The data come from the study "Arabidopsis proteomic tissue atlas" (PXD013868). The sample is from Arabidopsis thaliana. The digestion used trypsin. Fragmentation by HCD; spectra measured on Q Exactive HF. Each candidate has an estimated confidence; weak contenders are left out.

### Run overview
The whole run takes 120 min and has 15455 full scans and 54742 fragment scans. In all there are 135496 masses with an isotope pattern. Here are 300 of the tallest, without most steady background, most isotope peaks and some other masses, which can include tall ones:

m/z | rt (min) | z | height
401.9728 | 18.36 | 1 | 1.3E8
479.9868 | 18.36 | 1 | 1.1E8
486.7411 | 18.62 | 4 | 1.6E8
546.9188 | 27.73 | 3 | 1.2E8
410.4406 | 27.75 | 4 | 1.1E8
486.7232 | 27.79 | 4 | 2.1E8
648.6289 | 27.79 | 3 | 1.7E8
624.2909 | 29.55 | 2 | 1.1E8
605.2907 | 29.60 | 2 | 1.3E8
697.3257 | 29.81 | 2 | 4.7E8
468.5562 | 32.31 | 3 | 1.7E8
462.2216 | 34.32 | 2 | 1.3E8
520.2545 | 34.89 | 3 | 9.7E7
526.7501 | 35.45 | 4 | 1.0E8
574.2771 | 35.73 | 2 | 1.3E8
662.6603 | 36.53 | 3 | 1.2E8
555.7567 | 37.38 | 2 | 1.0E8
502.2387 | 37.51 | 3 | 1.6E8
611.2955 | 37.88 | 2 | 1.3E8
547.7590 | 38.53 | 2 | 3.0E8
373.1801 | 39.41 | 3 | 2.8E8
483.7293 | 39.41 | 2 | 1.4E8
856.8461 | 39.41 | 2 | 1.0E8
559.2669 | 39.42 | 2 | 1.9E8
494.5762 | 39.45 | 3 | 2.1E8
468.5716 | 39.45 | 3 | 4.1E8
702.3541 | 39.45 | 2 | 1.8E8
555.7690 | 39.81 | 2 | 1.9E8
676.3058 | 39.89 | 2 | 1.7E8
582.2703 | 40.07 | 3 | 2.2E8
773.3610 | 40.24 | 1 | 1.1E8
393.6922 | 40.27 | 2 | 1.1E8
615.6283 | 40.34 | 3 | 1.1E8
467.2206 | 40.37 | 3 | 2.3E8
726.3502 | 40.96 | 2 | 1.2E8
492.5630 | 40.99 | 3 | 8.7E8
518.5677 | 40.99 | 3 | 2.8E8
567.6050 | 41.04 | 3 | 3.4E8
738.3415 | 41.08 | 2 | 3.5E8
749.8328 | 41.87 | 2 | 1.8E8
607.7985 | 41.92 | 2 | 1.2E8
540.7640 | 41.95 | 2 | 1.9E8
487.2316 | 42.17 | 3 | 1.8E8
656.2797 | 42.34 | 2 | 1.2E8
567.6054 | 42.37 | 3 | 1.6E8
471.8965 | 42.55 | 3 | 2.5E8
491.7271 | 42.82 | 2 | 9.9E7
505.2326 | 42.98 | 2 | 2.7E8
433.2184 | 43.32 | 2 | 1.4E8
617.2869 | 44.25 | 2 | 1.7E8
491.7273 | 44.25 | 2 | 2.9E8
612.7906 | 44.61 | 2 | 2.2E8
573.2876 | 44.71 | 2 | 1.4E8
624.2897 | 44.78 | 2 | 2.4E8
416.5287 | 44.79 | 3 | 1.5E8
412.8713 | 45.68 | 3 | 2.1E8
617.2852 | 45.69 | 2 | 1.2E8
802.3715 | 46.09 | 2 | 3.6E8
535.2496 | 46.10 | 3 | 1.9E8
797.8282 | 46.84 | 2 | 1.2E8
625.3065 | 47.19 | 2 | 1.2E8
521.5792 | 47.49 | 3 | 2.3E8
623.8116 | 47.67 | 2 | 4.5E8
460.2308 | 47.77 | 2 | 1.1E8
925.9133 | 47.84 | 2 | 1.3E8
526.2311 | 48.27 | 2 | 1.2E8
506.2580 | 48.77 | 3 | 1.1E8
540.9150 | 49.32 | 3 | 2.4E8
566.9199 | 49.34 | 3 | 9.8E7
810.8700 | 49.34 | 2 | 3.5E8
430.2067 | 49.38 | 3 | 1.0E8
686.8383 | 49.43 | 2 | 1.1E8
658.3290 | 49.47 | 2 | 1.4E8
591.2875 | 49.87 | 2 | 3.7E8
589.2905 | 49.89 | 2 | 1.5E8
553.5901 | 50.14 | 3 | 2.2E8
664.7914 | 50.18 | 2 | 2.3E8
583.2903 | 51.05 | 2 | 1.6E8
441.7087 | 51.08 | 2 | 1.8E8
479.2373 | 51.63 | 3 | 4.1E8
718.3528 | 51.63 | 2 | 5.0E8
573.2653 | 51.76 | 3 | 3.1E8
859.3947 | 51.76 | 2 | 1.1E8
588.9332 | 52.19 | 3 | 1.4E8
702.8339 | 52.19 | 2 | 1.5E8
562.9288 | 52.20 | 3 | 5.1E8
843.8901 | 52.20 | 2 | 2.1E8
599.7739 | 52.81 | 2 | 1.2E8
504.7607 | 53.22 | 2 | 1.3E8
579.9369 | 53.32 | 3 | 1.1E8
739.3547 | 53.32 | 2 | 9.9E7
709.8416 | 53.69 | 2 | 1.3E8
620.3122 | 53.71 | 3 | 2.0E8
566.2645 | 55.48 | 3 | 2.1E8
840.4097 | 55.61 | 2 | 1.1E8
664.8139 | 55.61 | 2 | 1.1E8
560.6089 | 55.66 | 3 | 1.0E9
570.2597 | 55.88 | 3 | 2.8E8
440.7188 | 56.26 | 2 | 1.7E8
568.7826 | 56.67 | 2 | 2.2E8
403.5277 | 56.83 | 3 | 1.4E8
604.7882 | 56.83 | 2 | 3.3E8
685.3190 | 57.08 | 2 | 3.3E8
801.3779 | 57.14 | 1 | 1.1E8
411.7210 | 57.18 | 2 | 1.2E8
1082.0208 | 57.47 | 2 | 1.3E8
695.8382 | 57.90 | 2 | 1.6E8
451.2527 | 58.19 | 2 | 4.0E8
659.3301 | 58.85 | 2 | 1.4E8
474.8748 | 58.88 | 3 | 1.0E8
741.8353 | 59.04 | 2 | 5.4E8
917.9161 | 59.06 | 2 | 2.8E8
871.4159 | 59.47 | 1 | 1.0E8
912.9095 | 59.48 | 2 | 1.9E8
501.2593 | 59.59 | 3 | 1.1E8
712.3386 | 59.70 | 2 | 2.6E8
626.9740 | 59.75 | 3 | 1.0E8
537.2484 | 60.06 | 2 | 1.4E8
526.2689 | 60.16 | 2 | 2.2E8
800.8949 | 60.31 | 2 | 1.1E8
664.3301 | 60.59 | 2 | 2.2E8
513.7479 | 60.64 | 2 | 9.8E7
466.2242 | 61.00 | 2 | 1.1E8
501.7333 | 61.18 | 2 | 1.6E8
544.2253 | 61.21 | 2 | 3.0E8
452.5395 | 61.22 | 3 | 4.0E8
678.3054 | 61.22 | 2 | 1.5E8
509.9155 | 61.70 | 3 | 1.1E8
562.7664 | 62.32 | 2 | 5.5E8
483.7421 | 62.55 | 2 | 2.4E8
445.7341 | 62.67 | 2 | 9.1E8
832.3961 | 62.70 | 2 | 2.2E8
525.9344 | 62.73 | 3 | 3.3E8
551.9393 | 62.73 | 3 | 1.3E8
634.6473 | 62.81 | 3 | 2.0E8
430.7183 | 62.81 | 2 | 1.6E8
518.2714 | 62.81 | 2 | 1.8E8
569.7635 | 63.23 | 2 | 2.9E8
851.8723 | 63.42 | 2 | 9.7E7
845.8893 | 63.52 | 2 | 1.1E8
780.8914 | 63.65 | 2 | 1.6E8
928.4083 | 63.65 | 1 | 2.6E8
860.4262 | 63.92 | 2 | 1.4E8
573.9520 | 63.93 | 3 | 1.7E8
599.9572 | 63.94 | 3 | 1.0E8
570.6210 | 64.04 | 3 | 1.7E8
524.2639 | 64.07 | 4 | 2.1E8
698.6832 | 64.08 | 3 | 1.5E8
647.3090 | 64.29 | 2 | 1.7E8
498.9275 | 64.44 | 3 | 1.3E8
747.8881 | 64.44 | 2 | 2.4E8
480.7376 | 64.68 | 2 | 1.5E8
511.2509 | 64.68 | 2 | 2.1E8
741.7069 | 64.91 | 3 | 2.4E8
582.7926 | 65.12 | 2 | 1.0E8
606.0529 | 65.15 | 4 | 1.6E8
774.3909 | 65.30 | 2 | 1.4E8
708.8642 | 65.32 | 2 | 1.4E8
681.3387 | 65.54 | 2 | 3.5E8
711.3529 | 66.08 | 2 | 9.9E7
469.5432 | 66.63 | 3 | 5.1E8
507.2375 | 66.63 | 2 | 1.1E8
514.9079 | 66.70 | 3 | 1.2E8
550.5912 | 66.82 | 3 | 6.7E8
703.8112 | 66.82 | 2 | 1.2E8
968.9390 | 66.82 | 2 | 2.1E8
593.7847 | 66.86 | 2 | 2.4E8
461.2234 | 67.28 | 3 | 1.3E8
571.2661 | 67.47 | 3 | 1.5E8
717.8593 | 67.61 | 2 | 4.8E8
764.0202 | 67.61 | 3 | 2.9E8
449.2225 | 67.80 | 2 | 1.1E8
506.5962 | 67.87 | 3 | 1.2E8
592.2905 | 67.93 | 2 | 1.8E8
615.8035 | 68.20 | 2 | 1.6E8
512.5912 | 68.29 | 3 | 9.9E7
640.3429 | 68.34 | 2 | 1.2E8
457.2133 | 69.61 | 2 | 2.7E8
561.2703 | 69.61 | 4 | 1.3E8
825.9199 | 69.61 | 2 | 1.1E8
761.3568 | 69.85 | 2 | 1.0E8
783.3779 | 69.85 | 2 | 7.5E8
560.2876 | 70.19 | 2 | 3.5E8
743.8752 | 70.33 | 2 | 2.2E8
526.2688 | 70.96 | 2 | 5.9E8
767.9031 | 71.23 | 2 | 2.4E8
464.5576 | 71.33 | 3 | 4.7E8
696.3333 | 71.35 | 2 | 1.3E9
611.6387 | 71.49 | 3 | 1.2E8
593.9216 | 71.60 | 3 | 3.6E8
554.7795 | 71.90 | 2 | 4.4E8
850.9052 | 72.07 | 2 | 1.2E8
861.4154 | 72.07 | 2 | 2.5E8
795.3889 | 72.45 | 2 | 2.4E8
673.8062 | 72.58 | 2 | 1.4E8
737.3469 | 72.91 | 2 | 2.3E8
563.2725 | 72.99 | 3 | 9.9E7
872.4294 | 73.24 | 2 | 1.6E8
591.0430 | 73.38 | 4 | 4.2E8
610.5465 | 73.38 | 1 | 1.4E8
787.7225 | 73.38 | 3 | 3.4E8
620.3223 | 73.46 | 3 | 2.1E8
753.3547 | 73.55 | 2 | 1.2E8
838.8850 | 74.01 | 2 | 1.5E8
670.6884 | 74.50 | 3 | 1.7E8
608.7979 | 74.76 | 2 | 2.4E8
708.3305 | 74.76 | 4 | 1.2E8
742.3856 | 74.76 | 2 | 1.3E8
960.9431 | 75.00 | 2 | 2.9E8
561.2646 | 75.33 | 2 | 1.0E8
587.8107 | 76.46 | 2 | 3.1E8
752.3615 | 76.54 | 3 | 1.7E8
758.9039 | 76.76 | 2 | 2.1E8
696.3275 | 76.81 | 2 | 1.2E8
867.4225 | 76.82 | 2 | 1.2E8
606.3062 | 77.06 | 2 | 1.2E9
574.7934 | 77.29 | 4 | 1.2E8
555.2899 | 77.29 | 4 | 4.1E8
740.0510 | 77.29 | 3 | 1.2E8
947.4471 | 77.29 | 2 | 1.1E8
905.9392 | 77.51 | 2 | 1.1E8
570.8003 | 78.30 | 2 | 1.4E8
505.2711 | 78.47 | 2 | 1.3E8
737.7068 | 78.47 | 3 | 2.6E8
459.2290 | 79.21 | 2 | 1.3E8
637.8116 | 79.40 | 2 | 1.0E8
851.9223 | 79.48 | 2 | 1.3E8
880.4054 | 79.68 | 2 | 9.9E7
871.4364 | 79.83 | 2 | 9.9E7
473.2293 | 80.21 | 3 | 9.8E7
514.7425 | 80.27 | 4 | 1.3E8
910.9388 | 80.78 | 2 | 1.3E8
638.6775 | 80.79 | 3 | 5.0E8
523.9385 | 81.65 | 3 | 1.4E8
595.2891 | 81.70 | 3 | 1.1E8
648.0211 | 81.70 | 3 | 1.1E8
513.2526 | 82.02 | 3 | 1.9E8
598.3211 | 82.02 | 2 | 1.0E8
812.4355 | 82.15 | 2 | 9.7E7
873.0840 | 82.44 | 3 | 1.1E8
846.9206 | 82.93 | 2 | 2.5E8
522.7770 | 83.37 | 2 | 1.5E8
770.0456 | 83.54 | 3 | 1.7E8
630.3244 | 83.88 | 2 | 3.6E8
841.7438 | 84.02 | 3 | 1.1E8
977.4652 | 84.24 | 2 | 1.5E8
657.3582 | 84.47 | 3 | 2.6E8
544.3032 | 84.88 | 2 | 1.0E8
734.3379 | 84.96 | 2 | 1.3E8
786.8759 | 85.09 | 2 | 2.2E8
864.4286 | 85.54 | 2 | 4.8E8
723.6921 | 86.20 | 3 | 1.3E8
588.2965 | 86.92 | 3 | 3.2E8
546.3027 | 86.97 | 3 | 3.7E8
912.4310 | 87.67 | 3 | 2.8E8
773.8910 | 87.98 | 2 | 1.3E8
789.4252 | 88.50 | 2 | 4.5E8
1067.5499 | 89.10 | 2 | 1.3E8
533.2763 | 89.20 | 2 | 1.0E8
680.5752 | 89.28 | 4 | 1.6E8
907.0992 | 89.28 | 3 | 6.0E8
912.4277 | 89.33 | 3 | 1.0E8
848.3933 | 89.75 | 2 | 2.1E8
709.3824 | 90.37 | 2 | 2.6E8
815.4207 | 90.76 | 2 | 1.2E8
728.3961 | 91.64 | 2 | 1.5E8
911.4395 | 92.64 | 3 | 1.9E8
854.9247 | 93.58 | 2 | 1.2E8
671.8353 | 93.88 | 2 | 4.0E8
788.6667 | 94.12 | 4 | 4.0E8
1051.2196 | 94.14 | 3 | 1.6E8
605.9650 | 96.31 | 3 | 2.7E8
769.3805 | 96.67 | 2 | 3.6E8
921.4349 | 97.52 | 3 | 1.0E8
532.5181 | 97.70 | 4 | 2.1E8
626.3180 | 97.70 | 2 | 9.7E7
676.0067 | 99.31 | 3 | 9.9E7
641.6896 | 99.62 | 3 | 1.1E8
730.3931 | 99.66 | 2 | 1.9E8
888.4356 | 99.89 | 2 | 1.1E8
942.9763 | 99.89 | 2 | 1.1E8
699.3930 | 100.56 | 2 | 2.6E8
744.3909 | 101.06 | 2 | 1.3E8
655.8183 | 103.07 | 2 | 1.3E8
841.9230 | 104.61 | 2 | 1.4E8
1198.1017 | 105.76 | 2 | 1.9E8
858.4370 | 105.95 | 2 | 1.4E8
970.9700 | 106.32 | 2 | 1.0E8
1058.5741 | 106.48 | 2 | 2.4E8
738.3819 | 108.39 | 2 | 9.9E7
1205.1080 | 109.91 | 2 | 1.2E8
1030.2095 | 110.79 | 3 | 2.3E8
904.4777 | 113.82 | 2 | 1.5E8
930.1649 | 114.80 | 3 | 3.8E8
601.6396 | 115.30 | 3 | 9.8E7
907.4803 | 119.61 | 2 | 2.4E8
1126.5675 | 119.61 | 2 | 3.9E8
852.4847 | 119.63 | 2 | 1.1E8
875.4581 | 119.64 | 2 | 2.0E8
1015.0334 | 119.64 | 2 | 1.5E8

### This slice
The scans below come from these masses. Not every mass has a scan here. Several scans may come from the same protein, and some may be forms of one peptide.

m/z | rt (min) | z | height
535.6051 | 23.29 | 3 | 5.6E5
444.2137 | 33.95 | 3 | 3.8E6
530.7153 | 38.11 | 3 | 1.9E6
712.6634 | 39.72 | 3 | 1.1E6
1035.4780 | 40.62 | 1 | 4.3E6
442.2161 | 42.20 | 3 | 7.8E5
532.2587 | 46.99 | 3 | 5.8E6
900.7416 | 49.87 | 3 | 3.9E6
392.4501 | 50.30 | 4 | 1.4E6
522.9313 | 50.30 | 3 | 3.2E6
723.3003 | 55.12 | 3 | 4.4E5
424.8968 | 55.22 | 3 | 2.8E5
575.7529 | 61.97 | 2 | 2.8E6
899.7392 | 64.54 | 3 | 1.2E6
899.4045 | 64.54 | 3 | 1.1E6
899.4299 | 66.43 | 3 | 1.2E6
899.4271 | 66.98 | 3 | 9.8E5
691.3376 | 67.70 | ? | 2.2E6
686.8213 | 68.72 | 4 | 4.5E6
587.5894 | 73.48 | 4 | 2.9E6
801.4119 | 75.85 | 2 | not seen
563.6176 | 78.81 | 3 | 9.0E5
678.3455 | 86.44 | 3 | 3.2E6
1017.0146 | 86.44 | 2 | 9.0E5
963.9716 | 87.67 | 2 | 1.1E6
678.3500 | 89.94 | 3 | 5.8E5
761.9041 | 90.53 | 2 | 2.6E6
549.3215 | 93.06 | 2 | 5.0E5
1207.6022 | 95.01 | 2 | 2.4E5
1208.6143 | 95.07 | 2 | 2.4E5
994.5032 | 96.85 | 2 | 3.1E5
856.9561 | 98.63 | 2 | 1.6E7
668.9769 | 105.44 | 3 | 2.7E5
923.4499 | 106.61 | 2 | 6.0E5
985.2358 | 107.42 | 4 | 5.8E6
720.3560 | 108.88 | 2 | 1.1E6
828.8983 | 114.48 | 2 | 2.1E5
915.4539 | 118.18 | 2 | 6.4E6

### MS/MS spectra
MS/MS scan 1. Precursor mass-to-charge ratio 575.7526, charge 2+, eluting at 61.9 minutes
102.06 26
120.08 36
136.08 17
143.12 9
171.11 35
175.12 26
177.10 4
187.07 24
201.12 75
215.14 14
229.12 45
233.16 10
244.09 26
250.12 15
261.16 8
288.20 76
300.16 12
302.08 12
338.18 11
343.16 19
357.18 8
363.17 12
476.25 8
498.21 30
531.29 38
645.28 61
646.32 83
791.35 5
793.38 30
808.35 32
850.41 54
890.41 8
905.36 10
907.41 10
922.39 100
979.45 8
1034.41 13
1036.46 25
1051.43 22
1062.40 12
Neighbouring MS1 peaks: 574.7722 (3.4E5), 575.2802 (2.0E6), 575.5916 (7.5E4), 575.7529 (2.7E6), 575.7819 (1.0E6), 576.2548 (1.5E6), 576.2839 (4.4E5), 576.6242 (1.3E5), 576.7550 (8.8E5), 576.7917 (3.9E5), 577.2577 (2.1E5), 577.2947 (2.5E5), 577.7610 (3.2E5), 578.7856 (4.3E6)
Explained peaks:
175.12	y1
338.18	y2
498.21	y3
645.28	y4
808.35	y5
922.39	y6
1051.43	y7
229.12	b2
343.16	b3
905.36	y6-NH3
1034.41	y7-NH3
201.12	a2
244.09	int. EN
102.06	immonium E
120.08	immonium F
136.08	immonium Y
Leading candidate: VENYFC[+57.0215]YR
Match confidence: high, 99%
Lower-ranked matches: none

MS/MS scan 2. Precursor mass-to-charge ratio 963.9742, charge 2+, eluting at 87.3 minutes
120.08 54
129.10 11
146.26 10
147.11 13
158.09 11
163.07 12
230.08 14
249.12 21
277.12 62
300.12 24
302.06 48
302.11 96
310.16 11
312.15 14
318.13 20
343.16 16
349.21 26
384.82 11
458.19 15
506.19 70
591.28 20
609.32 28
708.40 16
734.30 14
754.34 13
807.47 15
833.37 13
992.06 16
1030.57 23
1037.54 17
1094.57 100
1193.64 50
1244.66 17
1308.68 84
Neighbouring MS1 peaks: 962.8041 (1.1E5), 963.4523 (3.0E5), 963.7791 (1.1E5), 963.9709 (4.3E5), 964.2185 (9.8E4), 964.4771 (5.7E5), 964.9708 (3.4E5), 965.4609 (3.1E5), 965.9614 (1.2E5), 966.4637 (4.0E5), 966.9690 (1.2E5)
Explained peaks:
147.11	y1
349.21	y3
609.32	y5
708.40	y6
807.47	y7
1037.54	y9
1094.57	y10
1193.64	y11
1308.68	y12
277.12	b2
506.19	b4
734.30	b6
833.37	b7
129.10	y1-H2O
1030.57	y10-CH4SO
249.12	a2
458.19	int. NDID
120.08	immonium F
Leading candidate: FENDIDVGTEVVLM[+15.9949]TTK
Match confidence: high, 99%
Lower-ranked matches: none

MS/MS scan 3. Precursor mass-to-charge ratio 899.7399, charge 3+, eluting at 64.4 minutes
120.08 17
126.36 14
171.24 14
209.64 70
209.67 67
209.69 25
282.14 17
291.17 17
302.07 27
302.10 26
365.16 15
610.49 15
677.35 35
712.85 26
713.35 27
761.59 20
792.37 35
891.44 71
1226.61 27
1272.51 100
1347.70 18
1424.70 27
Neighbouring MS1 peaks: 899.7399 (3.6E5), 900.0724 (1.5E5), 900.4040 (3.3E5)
Explained peaks:
291.17	y3
677.35	y7
792.37	y8
891.44	y9
1226.61	y12
1424.70	y14
712.85	y14++
1272.51	b11
120.08	immonium F
713.35	y14++ 13C
Leading candidate: TSNNHLEM[+15.9949]EAEPTTSFVDGTVEGSK picked at isotope +1
Match confidence: fairly high, 90%
Lower-ranked matches: none

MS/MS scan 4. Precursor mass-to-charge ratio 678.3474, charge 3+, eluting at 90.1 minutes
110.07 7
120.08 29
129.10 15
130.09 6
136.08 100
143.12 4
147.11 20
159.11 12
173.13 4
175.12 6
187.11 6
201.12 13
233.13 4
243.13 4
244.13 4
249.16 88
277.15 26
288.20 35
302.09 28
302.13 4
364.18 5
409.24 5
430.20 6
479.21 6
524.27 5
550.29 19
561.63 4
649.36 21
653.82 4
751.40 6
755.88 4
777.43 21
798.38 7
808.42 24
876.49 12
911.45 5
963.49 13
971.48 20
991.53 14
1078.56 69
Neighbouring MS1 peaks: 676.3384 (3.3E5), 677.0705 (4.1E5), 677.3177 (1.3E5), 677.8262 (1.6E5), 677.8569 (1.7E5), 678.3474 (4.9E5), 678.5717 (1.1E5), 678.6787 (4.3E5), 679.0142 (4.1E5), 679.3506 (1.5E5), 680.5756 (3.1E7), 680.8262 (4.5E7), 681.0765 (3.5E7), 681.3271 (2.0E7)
Explained peaks:
147.11	y1
409.24	y3
751.40	y6
808.42	y7
971.48	y8
244.13	b2
963.49	b9
129.10	y1-H2O
130.09	y1-NH3
120.08	immonium F
136.08	immonium Y
Leading candidate: DKISISFGDVYGNEVYVK
Match confidence: fairly high, 90%
Lower-ranked matches: none
Probable second peptide in the scan: YLSDVQVFDLR (2+, m/z 677.85): y1 175.12, b2 277.15, y2 288.20, b4 479.21, y6 777.43, y7 876.49, y8 991.53, y9 1078.56

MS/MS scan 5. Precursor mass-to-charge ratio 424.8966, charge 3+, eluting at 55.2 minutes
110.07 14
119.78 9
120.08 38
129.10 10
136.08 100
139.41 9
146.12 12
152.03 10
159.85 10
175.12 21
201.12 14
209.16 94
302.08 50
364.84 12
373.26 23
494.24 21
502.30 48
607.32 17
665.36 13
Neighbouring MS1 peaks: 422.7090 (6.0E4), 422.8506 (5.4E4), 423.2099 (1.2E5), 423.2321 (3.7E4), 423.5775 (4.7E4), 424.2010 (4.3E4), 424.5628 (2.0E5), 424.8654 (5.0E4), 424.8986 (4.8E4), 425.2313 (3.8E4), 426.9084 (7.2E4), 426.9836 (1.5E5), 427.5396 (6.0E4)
Explained peaks:
175.12	y1
373.26	y3
502.30	y4
665.36	y5
494.24	b4
607.32	b5
110.07	immonium H
136.08	immonium Y
Leading candidate: IHDQLYEVVR picked at isotope +1
Match confidence: high, 99%
Lower-ranked matches: none

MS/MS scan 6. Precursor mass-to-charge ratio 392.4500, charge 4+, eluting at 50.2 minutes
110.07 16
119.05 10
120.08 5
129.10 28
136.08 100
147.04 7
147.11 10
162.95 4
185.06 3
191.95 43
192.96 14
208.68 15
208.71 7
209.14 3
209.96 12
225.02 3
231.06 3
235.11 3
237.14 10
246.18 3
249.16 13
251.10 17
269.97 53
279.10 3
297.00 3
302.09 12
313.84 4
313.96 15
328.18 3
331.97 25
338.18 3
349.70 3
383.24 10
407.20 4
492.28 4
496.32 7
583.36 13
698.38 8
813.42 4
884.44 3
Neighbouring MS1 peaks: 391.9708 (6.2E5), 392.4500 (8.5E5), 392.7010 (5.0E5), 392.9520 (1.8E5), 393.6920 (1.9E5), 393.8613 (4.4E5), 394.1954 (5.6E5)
Explained peaks:
147.11	y1
246.18	y2
383.24	y3
496.32	y4
583.36	y5
698.38	y6
349.70	y6++
813.42	y7
407.20	y7++
884.44	y8
129.10	y1-H2O
249.16	a2
338.18	int. SLH
110.07	immonium H
136.08	immonium Y
Leading candidate: YLKDYADDSLHVK
Match confidence: high, 99%
Lower-ranked matches: none

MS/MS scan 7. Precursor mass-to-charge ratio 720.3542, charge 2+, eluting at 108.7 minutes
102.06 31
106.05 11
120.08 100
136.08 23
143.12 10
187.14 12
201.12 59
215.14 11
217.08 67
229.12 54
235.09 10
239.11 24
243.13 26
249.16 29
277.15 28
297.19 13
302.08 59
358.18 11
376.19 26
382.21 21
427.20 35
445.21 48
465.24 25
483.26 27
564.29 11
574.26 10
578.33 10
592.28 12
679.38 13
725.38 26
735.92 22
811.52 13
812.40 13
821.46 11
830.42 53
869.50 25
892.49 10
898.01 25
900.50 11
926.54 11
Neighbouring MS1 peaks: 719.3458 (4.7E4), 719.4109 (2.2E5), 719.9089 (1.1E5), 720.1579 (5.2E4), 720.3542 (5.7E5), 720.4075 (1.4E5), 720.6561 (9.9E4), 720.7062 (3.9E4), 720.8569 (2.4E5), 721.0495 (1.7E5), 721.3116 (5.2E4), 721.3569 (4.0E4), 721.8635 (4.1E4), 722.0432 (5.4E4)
Explained peaks:
106.05	y1
235.09	y2
830.42	y8
229.12	b2
376.19	b3
217.08	y2-H2O
812.40	y8-H2O
358.18	b3-H2O
445.21	b4-H2O
592.28	b5-H2O
102.06	a1
201.12	a2
187.14	int. TL-CO
215.14	int. TL
243.13	int. LE
382.21	int. PLGN
483.26	int. PLGNT
120.08	immonium F
Leading candidate: EVFSFPLGNTLES
Match confidence: medium, 80%
Lower-ranked matches: none

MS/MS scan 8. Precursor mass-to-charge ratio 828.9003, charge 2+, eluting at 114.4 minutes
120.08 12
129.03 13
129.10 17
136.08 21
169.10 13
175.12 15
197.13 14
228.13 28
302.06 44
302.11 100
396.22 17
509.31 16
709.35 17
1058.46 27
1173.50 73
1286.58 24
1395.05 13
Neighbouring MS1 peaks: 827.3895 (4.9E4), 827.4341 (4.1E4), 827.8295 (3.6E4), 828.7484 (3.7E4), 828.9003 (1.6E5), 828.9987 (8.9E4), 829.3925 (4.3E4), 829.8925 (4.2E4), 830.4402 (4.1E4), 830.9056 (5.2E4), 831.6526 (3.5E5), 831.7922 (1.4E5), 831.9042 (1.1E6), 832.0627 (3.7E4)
Explained peaks:
175.12	y1
709.35	y5
1058.46	y8
1173.50	y9
1286.58	y10
228.13	b3
120.08	immonium F
Leading candidate: GLGAALDSFDNLFC[+57.0215]R picked at isotope +1
Match confidence: fairly high, 90%
Lower-ranked matches: none

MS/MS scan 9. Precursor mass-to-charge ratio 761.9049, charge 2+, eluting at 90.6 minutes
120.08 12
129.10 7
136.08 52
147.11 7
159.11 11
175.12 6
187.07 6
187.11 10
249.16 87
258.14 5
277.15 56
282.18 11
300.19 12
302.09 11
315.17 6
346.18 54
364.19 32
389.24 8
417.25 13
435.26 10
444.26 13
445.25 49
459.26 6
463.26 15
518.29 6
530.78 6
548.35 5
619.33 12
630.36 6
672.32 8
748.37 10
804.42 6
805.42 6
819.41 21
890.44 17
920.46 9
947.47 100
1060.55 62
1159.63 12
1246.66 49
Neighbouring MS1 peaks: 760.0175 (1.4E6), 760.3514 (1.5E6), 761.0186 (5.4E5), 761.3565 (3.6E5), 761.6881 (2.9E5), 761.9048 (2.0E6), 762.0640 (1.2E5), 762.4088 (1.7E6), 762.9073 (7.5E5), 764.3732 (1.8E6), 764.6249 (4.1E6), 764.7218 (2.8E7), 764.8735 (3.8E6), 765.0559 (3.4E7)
Explained peaks:
147.11	y1
389.24	y3
518.29	y4
619.33	y5
748.37	y6
819.41	y7
890.44	y8
947.47	y9
1060.55	y10
530.78	y10++
1159.63	y11
1246.66	y12
277.15	b2
364.19	b3
463.26	b4
129.10	y1-H2O
258.14	y2-H2O
346.18	b3-H2O
445.25	b4-H2O
249.16	a2
435.26	a4
159.11	int. SV-CO
187.11	int. SV
282.18	int. LSV-H2O
300.19	int. LSV
136.08	immonium Y
Leading candidate: YLSVIGAAETEIEK
Match confidence: high, 99%
Lower-ranked matches: none

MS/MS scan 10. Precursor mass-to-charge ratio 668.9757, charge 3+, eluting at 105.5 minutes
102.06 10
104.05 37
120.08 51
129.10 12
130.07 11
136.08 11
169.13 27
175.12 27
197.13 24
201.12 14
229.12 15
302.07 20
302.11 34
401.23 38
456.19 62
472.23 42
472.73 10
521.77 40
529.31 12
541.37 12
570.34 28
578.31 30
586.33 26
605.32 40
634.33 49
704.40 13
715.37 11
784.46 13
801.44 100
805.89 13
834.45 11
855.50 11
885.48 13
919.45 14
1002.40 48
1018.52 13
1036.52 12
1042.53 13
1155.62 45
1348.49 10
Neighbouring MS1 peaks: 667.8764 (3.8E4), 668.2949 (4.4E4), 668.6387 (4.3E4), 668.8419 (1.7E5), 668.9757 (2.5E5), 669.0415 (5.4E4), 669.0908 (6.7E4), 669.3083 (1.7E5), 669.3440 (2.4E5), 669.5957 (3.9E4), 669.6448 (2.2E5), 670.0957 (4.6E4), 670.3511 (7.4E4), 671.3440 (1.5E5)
Explained peaks:
175.12	y1
605.32	y4
801.44	y6
401.23	y6++
1002.40	b9
102.06	immonium E
104.05	immonium M
Leading candidate: MDSHSLAMEMAPVIMWR
Match confidence: fairly high, 90%
Lower-ranked matches: none

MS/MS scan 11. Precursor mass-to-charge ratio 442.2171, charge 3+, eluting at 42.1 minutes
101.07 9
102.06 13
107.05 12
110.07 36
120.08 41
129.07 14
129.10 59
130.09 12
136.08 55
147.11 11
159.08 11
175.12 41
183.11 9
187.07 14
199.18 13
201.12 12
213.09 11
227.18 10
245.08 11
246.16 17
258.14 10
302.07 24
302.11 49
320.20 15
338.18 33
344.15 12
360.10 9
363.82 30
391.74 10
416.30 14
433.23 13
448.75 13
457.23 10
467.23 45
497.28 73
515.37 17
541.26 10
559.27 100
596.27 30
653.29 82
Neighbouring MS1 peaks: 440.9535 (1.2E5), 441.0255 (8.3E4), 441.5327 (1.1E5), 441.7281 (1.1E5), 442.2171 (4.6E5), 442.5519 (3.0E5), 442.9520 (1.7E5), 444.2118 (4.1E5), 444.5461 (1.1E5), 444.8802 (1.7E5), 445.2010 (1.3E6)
Explained peaks:
175.12	y1
338.18	y2
467.23	y3
596.27	y4
653.29	y5
258.14	b2
559.27	b5
541.26	b5-H2O
159.08	int. GE-CO
187.07	int. GE
102.06	immonium E
136.08	immonium Y
Leading candidate: KESVDIGEEYR
Match confidence: high, 99%
Lower-ranked matches: none

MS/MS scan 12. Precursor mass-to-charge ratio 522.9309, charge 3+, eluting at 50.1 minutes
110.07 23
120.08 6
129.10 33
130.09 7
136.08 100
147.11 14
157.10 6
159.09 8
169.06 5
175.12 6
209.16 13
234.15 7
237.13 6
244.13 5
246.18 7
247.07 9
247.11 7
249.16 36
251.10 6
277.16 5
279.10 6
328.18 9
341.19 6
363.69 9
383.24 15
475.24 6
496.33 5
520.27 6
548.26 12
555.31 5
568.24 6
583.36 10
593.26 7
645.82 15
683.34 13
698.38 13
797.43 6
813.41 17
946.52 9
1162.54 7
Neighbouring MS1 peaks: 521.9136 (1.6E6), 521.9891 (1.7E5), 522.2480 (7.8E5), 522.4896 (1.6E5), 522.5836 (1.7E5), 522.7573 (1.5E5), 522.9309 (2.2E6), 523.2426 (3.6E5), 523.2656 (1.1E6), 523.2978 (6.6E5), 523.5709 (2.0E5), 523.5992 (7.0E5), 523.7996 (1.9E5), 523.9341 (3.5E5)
Same neutral mass as scan 6, in a different charge state and at about the same time. The peaks in common include scan 6's y1, y2, y3, y4, y5, y6 and y7.
Explained peaks:
147.11	y1
246.18	y2
383.24	y3
496.33	y4
583.36	y5
698.38	y6
813.41	y7
1162.54	y10
645.82	y11++
277.16	b2
520.27	b4
683.34	b5
129.10	y1-H2O
130.09	y1-NH3
341.19	y6-NH3++
249.16	a2
237.13	int. HV
244.13	int. KD
251.10	int. DY-CO
279.10	int. DY
110.07	immonium H
136.08	immonium Y
Leading candidate: YLKDYADDSLHVK
Match confidence: high, 99%
Lower-ranked matches: none

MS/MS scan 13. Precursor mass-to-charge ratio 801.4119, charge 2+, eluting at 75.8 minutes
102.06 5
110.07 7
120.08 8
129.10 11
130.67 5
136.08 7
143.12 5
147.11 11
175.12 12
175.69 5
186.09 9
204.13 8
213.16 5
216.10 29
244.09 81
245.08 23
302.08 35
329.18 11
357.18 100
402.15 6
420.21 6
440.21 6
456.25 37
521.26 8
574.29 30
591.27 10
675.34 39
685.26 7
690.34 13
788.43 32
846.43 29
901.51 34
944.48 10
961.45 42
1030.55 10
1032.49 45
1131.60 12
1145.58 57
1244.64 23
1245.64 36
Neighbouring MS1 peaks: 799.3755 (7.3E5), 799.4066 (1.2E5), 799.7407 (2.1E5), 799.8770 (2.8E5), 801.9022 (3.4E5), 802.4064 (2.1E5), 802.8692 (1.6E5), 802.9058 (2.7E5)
Explained peaks:
147.11	y1
204.13	y2
788.43	y7
901.51	y8
1030.55	y9
1245.64	y11
244.09	b2
357.18	b3
129.10	y1-H2O
440.21	b4-H2O
102.06	a1
216.10	a2
329.18	a3
Leading candidate: ENLTNELENVNKGK
Match confidence: fairly high, 95%
Lower-ranked matches: none
Probable second peptide in the scan: NELVLADGVVSAEER (2+, m/z 800.91): y1 175.12, b4 456.25, y5 591.27, y6 690.34, y8 846.43, y9 961.45, y10 1032.49, y11 1145.58, y12 1244.64

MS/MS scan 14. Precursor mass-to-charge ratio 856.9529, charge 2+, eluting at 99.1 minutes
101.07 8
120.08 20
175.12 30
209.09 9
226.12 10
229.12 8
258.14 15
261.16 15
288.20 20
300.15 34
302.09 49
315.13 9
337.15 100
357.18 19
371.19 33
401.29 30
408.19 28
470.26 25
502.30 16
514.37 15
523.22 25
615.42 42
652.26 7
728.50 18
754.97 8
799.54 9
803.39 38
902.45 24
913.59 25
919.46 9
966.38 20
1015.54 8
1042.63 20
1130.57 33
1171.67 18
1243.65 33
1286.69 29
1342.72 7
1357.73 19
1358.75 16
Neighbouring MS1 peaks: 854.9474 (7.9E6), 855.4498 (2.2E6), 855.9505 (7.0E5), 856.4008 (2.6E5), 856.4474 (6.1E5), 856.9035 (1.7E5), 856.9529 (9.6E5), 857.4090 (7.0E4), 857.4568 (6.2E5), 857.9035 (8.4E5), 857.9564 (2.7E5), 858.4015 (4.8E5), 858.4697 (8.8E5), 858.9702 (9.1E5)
Explained peaks:
502.30	y5
803.39	y8
902.45	y9
1015.54	y10
1130.57	y11
1243.65	y12
1342.72	y13
229.12	b2
300.15	b3
371.19	b4
470.26	b5
357.18	int. DAAV
101.07	immonium Q
Leading candidate: LDAAVLDLVADDGQGIK
Match confidence: high, 99%
Lower-ranked matches: none
Probable second peptide in the scan: EPQADEENAITLLIR (2+, m/z 856.45): y1 175.12, y2 288.20, y3 401.29, y4 514.37, y5 615.42, y6 728.50, y8 913.59, y9 1042.63, y10 1171.67, y11 1286.69, y12 1357.73

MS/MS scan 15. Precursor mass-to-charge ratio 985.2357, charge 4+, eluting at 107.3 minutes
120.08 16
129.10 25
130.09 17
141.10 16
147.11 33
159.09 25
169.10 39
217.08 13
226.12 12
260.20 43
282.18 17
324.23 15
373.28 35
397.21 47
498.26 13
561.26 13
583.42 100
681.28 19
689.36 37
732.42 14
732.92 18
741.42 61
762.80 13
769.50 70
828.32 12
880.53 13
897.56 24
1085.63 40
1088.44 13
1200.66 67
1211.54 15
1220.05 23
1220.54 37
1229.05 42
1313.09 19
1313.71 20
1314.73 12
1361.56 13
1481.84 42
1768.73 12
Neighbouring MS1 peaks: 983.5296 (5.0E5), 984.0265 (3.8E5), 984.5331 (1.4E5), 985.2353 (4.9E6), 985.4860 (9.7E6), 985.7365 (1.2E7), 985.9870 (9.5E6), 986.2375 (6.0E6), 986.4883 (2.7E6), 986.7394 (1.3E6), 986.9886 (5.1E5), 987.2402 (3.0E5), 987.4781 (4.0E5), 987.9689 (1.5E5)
Explained peaks:
147.11	y1
260.20	y2
373.28	y3
583.42	y5
769.50	y6
897.56	y7
1085.63	y9
1200.66	y10
1481.84	y13
741.42	y13++
1088.44	b10
681.28	b13++
762.80	b14++
828.32	b15++
1768.73	b16
1229.05	b22++
1313.09	b24++
129.10	y1-H2O
130.09	y1-NH3
880.53	y7-NH3
732.42	y13-H2O++
1220.05	b22-H2O++
1220.54	b22-NH3++
141.10	int. PA-CO
169.10	int. PA
217.08	int. DT
226.12	int. PQ
282.18	int. PAI
324.23	int. PIL
397.21	int. PAID
498.26	int. PAIDT
561.26	int. PQSFT
120.08	immonium F
159.09	immonium W
732.92	y13-H2O++ 13C
Leading candidate: QDKTENDAADTGDYMIKPQSFTPAIDTSQWPILLK
Match confidence: fairly high, 90%
Lower-ranked matches: none

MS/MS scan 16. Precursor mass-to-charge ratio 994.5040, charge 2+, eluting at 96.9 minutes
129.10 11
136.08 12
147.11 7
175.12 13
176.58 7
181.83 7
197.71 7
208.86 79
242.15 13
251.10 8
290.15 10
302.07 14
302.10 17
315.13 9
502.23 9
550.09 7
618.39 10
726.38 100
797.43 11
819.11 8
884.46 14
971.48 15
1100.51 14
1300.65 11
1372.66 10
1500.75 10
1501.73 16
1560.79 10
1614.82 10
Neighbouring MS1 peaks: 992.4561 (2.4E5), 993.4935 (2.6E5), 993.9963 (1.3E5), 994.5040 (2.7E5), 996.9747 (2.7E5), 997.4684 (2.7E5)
Explained peaks:
175.12	y1
290.15	y2
726.38	y6
797.43	y7
884.46	y8
971.48	y9
1100.51	y10
1300.65	y12
242.15	b3
Leading candidate: GIAMLEASLESSAPPLEDR picked at isotope +2
Match confidence: high, 99%
Lower-ranked matches: none

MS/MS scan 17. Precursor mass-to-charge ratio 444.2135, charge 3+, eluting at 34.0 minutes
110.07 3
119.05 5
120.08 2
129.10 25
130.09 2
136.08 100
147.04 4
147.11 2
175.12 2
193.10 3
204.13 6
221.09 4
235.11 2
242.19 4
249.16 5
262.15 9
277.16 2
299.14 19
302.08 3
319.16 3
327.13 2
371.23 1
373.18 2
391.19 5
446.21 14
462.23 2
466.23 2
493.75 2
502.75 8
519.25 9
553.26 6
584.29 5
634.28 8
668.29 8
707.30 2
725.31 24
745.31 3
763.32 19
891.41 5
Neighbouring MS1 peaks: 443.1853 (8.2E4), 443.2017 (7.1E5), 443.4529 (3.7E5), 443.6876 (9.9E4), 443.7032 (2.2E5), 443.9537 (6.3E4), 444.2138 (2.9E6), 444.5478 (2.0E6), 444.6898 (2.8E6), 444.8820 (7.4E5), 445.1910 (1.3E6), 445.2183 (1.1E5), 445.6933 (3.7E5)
Explained peaks:
175.12	y1
262.15	y2
391.19	y3
462.23	y4
519.25	y5
634.28	y6
763.32	y7
891.41	y8
446.21	y8++
502.75	y9++
584.29	y10++
327.13	b2
745.31	y7-H2O
493.75	y9-H2O++
299.14	a2
242.19	int. LK
249.16	int. YL-CO
277.16	int. YL
371.23	int. LKE
136.08	immonium Y
Leading candidate: YYLKEDGAESR
Match confidence: high, 99%
Lower-ranked matches: none
Probable second peptide in the scan: YGDSFDGK (2+, m/z 444.69): y1 147.11, y2 204.13, b2 221.09, y3 319.16, y4 466.23, y5 553.26, y6 668.29, y7 725.31

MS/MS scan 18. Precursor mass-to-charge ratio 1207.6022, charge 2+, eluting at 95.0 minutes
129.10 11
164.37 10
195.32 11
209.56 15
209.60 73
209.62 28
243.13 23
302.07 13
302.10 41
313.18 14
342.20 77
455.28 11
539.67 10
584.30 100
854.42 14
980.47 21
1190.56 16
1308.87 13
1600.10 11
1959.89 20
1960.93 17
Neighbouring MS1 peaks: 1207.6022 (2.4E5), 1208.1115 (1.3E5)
Explained peaks:
584.30	y6
854.42	y9
1959.89	y20
980.47	y20++
243.13	b2
342.20	b3
455.28	b4
1190.56	b11
Leading candidate: ELVLPDGESYSGSLLGNVPEGPGK
Match confidence: fairly high, 90%
Lower-ranked matches: none

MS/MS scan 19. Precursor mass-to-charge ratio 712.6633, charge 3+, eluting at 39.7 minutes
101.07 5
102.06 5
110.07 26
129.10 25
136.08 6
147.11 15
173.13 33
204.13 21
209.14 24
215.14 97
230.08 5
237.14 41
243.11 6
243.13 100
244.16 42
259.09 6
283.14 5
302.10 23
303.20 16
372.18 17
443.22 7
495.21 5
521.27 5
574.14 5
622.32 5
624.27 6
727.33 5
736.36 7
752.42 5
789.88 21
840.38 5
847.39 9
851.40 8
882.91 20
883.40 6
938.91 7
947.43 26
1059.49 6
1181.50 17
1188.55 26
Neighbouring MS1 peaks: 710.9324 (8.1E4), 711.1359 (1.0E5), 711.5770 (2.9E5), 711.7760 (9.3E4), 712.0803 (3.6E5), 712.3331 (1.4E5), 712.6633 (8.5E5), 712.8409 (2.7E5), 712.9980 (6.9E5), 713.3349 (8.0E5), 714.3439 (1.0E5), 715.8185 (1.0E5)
Explained peaks:
147.11	y1
204.13	y2
303.20	y3
521.27	y5
622.32	y6
736.36	y7
851.40	y8
789.88	y15++
847.39	y16++
882.91	y17++
947.43	y18++
243.13	b2
372.18	b3
443.22	b4
129.10	y1-H2O
938.91	y18-NH3++
215.14	a2
230.08	int. ND
259.09	int. EE
102.06	immonium E
Leading candidate: LEEAN[+0.9840]GKLDEANDNTAM[+15.9949]VGK
Match confidence: high, 98%
Lower-ranked matches: none

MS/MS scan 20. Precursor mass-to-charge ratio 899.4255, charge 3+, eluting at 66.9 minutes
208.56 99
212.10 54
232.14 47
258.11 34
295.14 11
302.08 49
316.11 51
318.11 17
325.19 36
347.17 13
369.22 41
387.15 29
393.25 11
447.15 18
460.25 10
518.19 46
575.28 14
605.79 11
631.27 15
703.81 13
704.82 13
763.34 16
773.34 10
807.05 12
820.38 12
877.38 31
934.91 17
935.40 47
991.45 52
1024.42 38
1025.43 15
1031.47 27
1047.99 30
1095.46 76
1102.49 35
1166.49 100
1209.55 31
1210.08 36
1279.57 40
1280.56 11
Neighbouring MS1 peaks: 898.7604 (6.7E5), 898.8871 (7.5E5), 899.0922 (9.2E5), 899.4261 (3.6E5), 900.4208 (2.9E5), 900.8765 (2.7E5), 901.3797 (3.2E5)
Explained peaks:
369.22	y3
1209.55	y11
877.38	y16++
934.91	y17++
991.45	y18++
1047.99	y19++
1210.08	y22++
1095.46	y10-NH3
258.11	b3-H2O
325.19	int. PNL
Leading candidate: SSTPNLLLDDGRTDPGNDNDEVPPR picked at isotope +2
Match confidence: fairly high, 90%
Lower-ranked matches: none

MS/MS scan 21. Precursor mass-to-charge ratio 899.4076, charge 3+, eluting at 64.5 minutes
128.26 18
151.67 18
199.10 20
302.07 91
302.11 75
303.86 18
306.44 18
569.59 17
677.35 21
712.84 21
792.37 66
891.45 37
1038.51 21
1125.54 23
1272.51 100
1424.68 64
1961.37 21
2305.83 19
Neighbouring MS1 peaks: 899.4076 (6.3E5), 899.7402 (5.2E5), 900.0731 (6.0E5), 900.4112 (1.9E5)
Explained peaks:
677.35	y7
792.37	y8
891.45	y9
1038.51	y10
1125.54	y11
1424.68	y14
712.84	y14++
1272.51	b11
Leading candidate: TSNNHLEM[+15.9949]EAEPTTSFVDGTVEGSK
Match confidence: fairly high, 90%
Lower-ranked matches: none

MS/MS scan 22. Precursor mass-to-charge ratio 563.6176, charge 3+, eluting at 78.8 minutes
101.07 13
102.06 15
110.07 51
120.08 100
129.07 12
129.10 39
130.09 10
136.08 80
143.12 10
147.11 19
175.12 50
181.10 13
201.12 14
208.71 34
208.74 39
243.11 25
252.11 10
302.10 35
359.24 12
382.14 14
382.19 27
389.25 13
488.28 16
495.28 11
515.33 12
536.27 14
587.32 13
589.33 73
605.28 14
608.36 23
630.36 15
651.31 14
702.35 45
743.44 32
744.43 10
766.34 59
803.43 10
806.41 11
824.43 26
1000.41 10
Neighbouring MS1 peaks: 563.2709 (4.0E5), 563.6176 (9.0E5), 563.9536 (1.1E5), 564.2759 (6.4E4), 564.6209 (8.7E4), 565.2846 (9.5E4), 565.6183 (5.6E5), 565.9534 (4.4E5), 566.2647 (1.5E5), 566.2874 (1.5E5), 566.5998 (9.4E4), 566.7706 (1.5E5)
Explained peaks:
175.12	y1
389.25	y3
651.31	y5
766.34	y6
382.19	b3
495.28	b4
608.36	b5
824.43	b7
806.41	b7-H2O
102.06	immonium E
110.07	immonium H
Leading candidate: LMHLLSEVDDM[+15.9949]TLR
Match confidence: high, 99%
Lower-ranked matches: none

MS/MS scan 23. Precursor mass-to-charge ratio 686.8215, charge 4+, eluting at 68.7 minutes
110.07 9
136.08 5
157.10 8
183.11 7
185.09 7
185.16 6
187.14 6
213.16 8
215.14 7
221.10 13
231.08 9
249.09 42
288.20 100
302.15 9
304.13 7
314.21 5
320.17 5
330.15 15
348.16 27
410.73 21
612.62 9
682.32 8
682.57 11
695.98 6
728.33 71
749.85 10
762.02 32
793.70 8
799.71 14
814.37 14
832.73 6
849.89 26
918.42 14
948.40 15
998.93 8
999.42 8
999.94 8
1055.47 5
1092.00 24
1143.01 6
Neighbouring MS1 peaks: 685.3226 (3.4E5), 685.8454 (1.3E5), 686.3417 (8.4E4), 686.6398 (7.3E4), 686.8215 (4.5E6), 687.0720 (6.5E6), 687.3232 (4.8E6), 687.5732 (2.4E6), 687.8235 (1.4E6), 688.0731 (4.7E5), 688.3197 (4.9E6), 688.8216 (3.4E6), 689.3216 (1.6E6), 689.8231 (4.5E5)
Explained peaks:
288.20	y2
410.73	y6++
749.85	y12++
814.37	y13++
849.89	y14++
918.42	y15++
612.62	y15+++
695.98	y17+++
1092.00	y18++
728.33	y18+++
762.02	y19+++
799.71	y20+++
832.73	y21+++
249.09	b2
348.16	b3
185.09	b2-CH4SO
231.08	b2-H2O
330.15	b3-H2O
221.10	a2
320.17	a3
682.32	prec-H2O++++
682.57	prec-NH3++++
185.16	int. VL-CO
187.14	int. LT-CO
213.16	int. VL
215.14	int. LT
314.21	int. TVL
110.07	immonium H
136.08	immonium Y
Leading candidate: M[+15.9949]TVLTPSYHAESYSPEDNRFDLR
Match confidence: high, 99%
Lower-ranked matches: none

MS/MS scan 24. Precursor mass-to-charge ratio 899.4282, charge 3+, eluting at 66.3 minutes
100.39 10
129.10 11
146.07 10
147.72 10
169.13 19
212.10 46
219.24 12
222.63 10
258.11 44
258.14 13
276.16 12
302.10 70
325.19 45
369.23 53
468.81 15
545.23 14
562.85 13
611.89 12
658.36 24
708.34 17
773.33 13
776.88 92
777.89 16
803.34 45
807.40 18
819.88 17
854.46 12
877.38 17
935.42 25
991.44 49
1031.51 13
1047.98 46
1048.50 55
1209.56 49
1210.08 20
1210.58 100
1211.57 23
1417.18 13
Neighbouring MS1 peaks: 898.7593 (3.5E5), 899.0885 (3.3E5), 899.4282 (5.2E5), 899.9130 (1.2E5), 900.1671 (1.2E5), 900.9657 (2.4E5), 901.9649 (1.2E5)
Explained peaks:
369.23	y3
1209.56	y11
819.88	y15++
877.38	y16++
991.44	y18++
1047.98	y19++
1210.08	y22++
258.11	b3-H2O
325.19	int. PNL
1210.58	y22++ 13C
Leading candidate: SSTPNLLLDDGRTDPGNDNDEVPPR picked at isotope +2
Match confidence: fairly high, 90%
Lower-ranked matches: none

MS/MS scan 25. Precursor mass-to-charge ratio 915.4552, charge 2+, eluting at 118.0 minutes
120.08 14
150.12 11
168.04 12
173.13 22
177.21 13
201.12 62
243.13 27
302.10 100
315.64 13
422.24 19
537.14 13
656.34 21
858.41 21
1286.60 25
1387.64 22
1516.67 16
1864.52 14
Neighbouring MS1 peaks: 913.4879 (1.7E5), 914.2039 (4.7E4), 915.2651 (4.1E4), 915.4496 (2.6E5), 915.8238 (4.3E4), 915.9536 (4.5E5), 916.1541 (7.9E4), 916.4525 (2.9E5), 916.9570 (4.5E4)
Explained peaks:
422.24	y3
656.34	y5
858.41	y7
1286.60	y11
1387.64	y12
1516.67	y13
201.12	b2
173.13	a2
243.13	int. IE
120.08	immonium F
Leading candidate: SIIETGELEAMSFFQK
Match confidence: fairly high, 90%
Lower-ranked matches: none

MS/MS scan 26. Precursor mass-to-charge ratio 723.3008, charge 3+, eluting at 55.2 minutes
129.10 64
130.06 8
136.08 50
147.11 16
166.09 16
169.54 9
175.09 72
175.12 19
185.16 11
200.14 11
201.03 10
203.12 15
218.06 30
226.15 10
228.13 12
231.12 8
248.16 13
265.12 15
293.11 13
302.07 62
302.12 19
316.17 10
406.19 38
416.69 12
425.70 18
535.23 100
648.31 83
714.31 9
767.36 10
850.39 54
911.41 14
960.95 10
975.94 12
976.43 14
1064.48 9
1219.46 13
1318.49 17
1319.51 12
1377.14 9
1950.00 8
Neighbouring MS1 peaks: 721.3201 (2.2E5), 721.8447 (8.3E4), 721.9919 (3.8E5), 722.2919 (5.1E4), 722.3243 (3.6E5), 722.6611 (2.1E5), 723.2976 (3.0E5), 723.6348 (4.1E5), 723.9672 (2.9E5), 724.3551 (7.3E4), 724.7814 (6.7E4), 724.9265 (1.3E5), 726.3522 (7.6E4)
Explained peaks:
175.12	y1
406.19	y3
535.23	y4
648.31	y5
850.39	y6
425.70	y6++
1064.48	y8
911.41	y14++
975.94	y15++
218.06	b2
1219.46	b10
1318.49	b11
416.69	y6-H2O++
226.15	int. PK
316.17	int. W[+15.9949]L
Leading candidate: GC[+57.0215]EEC[+57.0215]PKNEDVW[+15.9949]LEAC[+57.0215]R
Match confidence: fairly high, 90%
Lower-ranked matches: none

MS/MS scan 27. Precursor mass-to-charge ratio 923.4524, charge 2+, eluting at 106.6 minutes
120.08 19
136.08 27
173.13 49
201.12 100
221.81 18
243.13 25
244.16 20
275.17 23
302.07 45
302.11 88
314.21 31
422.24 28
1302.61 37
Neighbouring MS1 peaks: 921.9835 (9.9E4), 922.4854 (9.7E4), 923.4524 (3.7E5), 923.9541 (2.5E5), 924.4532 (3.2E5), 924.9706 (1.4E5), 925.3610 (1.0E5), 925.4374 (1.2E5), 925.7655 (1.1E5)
Relative to scan 25, this peptide measures about 15.99 Da heavier. Recurring here: scan 25's b2 and y3. Moved by the same mass: scan 25's y11 to 1302.61.
Explained peaks:
275.17	y2
422.24	y3
1302.61	y11
201.12	b2
314.21	b3
173.13	a2
243.13	int. IE
120.08	immonium F
Leading candidate: SIIETGELEAM[+15.9949]SFFQK
Match confidence: fairly high, 90%
Lower-ranked matches: none

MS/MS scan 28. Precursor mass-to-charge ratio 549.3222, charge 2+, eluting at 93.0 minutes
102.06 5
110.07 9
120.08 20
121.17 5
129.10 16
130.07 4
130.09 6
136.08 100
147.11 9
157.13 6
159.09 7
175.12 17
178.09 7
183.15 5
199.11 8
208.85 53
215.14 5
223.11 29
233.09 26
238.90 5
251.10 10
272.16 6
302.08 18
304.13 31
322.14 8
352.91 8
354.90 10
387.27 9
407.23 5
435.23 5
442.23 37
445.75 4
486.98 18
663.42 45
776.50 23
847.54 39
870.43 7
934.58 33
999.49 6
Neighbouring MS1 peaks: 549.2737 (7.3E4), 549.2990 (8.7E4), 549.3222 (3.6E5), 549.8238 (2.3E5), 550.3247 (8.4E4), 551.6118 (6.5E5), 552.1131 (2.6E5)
Explained peaks:
175.12	y1
387.27	y3
663.42	y5
776.50	y6
847.54	y7
934.58	y8
251.10	b2
322.14	b3
435.23	b4
233.09	b2-H2O
304.13	b3-H2O
223.11	a2
407.23	a4
272.16	int. SAL
136.08	immonium Y
Leading candidate: YSALLYLVR
Match confidence: high, 99%
Lower-ranked matches: none

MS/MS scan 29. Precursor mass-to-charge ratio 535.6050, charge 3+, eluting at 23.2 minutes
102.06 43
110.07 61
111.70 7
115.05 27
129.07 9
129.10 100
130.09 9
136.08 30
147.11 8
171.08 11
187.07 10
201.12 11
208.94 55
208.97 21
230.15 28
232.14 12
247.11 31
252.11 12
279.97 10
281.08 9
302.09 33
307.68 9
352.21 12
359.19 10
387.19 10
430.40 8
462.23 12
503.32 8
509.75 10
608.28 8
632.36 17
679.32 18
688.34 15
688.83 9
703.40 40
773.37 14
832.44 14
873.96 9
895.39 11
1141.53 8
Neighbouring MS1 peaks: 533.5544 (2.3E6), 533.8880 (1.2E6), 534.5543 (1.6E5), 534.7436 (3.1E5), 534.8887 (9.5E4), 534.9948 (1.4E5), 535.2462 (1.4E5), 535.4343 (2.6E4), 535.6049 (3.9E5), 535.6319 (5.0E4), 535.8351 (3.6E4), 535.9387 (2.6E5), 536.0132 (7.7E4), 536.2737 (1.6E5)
Explained peaks:
147.11	y1
503.32	y4
632.36	y5
703.40	y6
352.21	y6++
832.44	y7
509.75	y9++
688.34	y12++
230.15	b2
359.19	b3
773.37	b7
387.19	b7++
129.10	y1-H2O
130.09	y1-NH3
307.68	y5-H2O++
679.32	y12-H2O++
102.06	immonium E
Leading candidate: TKEVEGEEAEEKVK
Match confidence: high, 99%
Lower-ranked matches: none

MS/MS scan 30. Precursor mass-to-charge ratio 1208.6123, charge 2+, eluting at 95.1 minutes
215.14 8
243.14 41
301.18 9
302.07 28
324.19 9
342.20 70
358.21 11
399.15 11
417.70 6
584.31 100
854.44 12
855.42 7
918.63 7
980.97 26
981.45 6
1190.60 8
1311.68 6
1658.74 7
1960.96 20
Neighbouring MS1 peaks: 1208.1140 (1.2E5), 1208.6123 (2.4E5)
Explained peaks:
301.18	y3
358.21	y4
584.31	y6
854.44	y9
1311.68	y14
243.14	b2
342.20	b3
324.19	b3-H2O
215.14	a2
399.15	int. PDGE
Leading candidate: ELVLPDGESYSGSLLGNVPEGPGK picked at isotope +2
Match confidence: fairly high, 90%
Lower-ranked matches: none

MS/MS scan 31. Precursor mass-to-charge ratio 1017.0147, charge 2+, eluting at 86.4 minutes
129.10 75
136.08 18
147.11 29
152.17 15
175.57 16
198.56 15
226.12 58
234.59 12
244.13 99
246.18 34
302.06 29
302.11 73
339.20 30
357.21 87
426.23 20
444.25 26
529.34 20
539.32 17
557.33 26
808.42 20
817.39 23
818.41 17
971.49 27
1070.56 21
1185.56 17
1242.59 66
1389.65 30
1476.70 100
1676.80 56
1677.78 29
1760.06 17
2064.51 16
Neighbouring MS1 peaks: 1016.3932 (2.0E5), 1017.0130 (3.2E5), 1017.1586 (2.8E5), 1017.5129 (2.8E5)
Same neutral mass as scan 4, in a different charge state, but 4 min earlier. Shared peaks include that scan's b2, y1, y7 and y8.
Explained peaks:
147.11	y1
246.18	y2
808.42	y7
971.49	y8
1070.56	y9
1185.56	y10
1242.59	y11
1389.65	y12
1476.70	y13
1676.80	y15
244.13	b2
357.21	b3
444.25	b4
557.33	b5
129.10	y1-H2O
226.12	b2-H2O
339.20	b3-H2O
426.23	b4-H2O
539.32	b5-H2O
136.08	immonium Y
Leading candidate: DKISISFGDVYGNEVYVK
Match confidence: high, 99%
Lower-ranked matches: none

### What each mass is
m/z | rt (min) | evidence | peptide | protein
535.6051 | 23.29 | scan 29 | TKEVEGEEAEEKVK | CBF5
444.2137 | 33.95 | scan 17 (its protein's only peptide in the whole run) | YYLKEDGAESR | MSSP1 (rests on one peptide)
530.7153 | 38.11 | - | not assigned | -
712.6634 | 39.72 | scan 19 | LEEAN[+0.9840]GKLDEANDNTAM[+15.9949]VGK | STA1
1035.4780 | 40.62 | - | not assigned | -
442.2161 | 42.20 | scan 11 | KESVDIGEEYR | RNA ligase/cyclic nucleotide phosphodiesterase family protein (A0A654G6I9)
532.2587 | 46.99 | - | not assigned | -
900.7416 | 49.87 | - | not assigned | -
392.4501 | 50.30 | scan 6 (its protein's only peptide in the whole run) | YLKDYADDSLHVK | APC7 (rests on one peptide)
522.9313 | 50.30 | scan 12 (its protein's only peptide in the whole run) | YLKDYADDSLHVK | APC7 (rests on one peptide)
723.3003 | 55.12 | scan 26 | GC[+57.0215]EEC[+57.0215]PKNEDVW[+15.9949]LEAC[+57.0215]R | STA1
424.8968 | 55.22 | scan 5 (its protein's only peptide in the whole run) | IHDQLYEVVR picked at isotope +1 | F21J9.22 (Q9FYK8) (rests on one peptide)
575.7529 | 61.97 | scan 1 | VENYFC[+57.0215]YR | UBP27
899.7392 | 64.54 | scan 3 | TSNNHLEM[+15.9949]EAEPTTSFVDGTVEGSK picked at isotope +1 | RH29
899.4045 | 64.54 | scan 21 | TSNNHLEM[+15.9949]EAEPTTSFVDGTVEGSK | RH29
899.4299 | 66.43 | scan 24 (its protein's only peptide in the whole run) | SSTPNLLLDDGRTDPGNDNDEVPPR picked at isotope +2 | EZA1 (rests on one peptide)
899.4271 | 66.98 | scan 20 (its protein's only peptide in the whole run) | SSTPNLLLDDGRTDPGNDNDEVPPR picked at isotope +2 | EZA1 (rests on one peptide)
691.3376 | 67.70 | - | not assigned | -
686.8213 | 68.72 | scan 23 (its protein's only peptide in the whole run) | M[+15.9949]TVLTPSYHAESYSPEDNRFDLR | At1g55090 (rests on one peptide)
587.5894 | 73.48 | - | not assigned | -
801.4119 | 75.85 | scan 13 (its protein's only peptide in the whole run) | ENLTNELENVNKGK | F21J9.22 (Q9FYK8) (rests on one peptide)
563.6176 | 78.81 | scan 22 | LMHLLSEVDDM[+15.9949]TLR | RH29
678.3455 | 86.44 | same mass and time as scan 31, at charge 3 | DKISISFGDVYGNEVYVK | ATS3A
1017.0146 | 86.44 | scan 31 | DKISISFGDVYGNEVYVK | ATS3A
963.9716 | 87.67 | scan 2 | FENDIDVGTEVVLM[+15.9949]TTK | CBF5
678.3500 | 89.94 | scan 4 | DKISISFGDVYGNEVYVK | ATS3A
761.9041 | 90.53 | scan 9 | YLSVIGAAETEIEK | UBP27
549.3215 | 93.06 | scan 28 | YSALLYLVR | RH29
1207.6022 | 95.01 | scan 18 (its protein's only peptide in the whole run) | ELVLPDGESYSGSLLGNVPEGPGK | PIP5K9 (rests on one peptide)
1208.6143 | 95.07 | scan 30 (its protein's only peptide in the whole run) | ELVLPDGESYSGSLLGNVPEGPGK picked at isotope +2 | PIP5K9 (rests on one peptide)
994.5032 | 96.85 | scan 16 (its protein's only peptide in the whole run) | GIAMLEASLESSAPPLEDR picked at isotope +2 | hypothetical protein (A0A7G2EUG7) (rests on one peptide)
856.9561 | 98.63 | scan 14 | LDAAVLDLVADDGQGIK | RH29
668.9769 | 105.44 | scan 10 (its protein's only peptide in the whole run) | MDSHSLAMEMAPVIMWR | At5g61530 (rests on one peptide)
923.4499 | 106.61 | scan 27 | SIIETGELEAM[+15.9949]SFFQK | RH29
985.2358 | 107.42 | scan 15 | QDKTENDAADTGDYMIKPQSFTPAIDTSQWPILLK | CBF5
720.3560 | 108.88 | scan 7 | EVFSFPLGNTLES (uncertain) | RNA ligase/cyclic nucleotide phosphodiesterase family protein (A0A654G6I9), if the peptide is right
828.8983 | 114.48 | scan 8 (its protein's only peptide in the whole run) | GLGAALDSFDNLFC[+57.0215]R picked at isotope +1 | EZA1 (rests on one peptide)
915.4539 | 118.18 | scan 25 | SIIETGELEAMSFFQK | RH29

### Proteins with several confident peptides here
- Scans 1 and 9: 2 peptides of Ubiquitin carboxyl-terminal hydrolase 27 (UBP27, Q9FPS0). These scans cover residues 289-296 and 305-318 of its 494 residues.
- Scans 2, 15 and 29: 3 peptides of H/ACA ribonucleoprotein complex subunit 4 (CBF5, Q9LD90). These scans cover residues 14-48, 314-330 and 461-474 of its 565 residues.
- Scans 3, 14, 21, 22, 25, 27 and 28: 5 peptides of Putative DEAD-box ATP-dependent RNA helicase 29 (RH29, O49289). These scans cover residues 159-172, 257-265, 493-508, 563-587 and 632-648 of its 845 residues.
- Scans 5 and 13: 2 peptides of F21J9.22 (Q9FYK8). These scans cover residues 94-107 and 304-313 of its 782 residues.
- Scans 8, 20 and 24: 2 peptides of Histone-lysine N-methyltransferase EZA1 (EZA1, Q9ZSM8). These scans cover residues 253-267 and 544-568 of its 856 residues.
- Scans 19 and 26: 2 peptides of Protein STABILIZED1 (STA1, Q9ZT71). These scans cover residues 413-429 and 551-570 of its 1029 residues.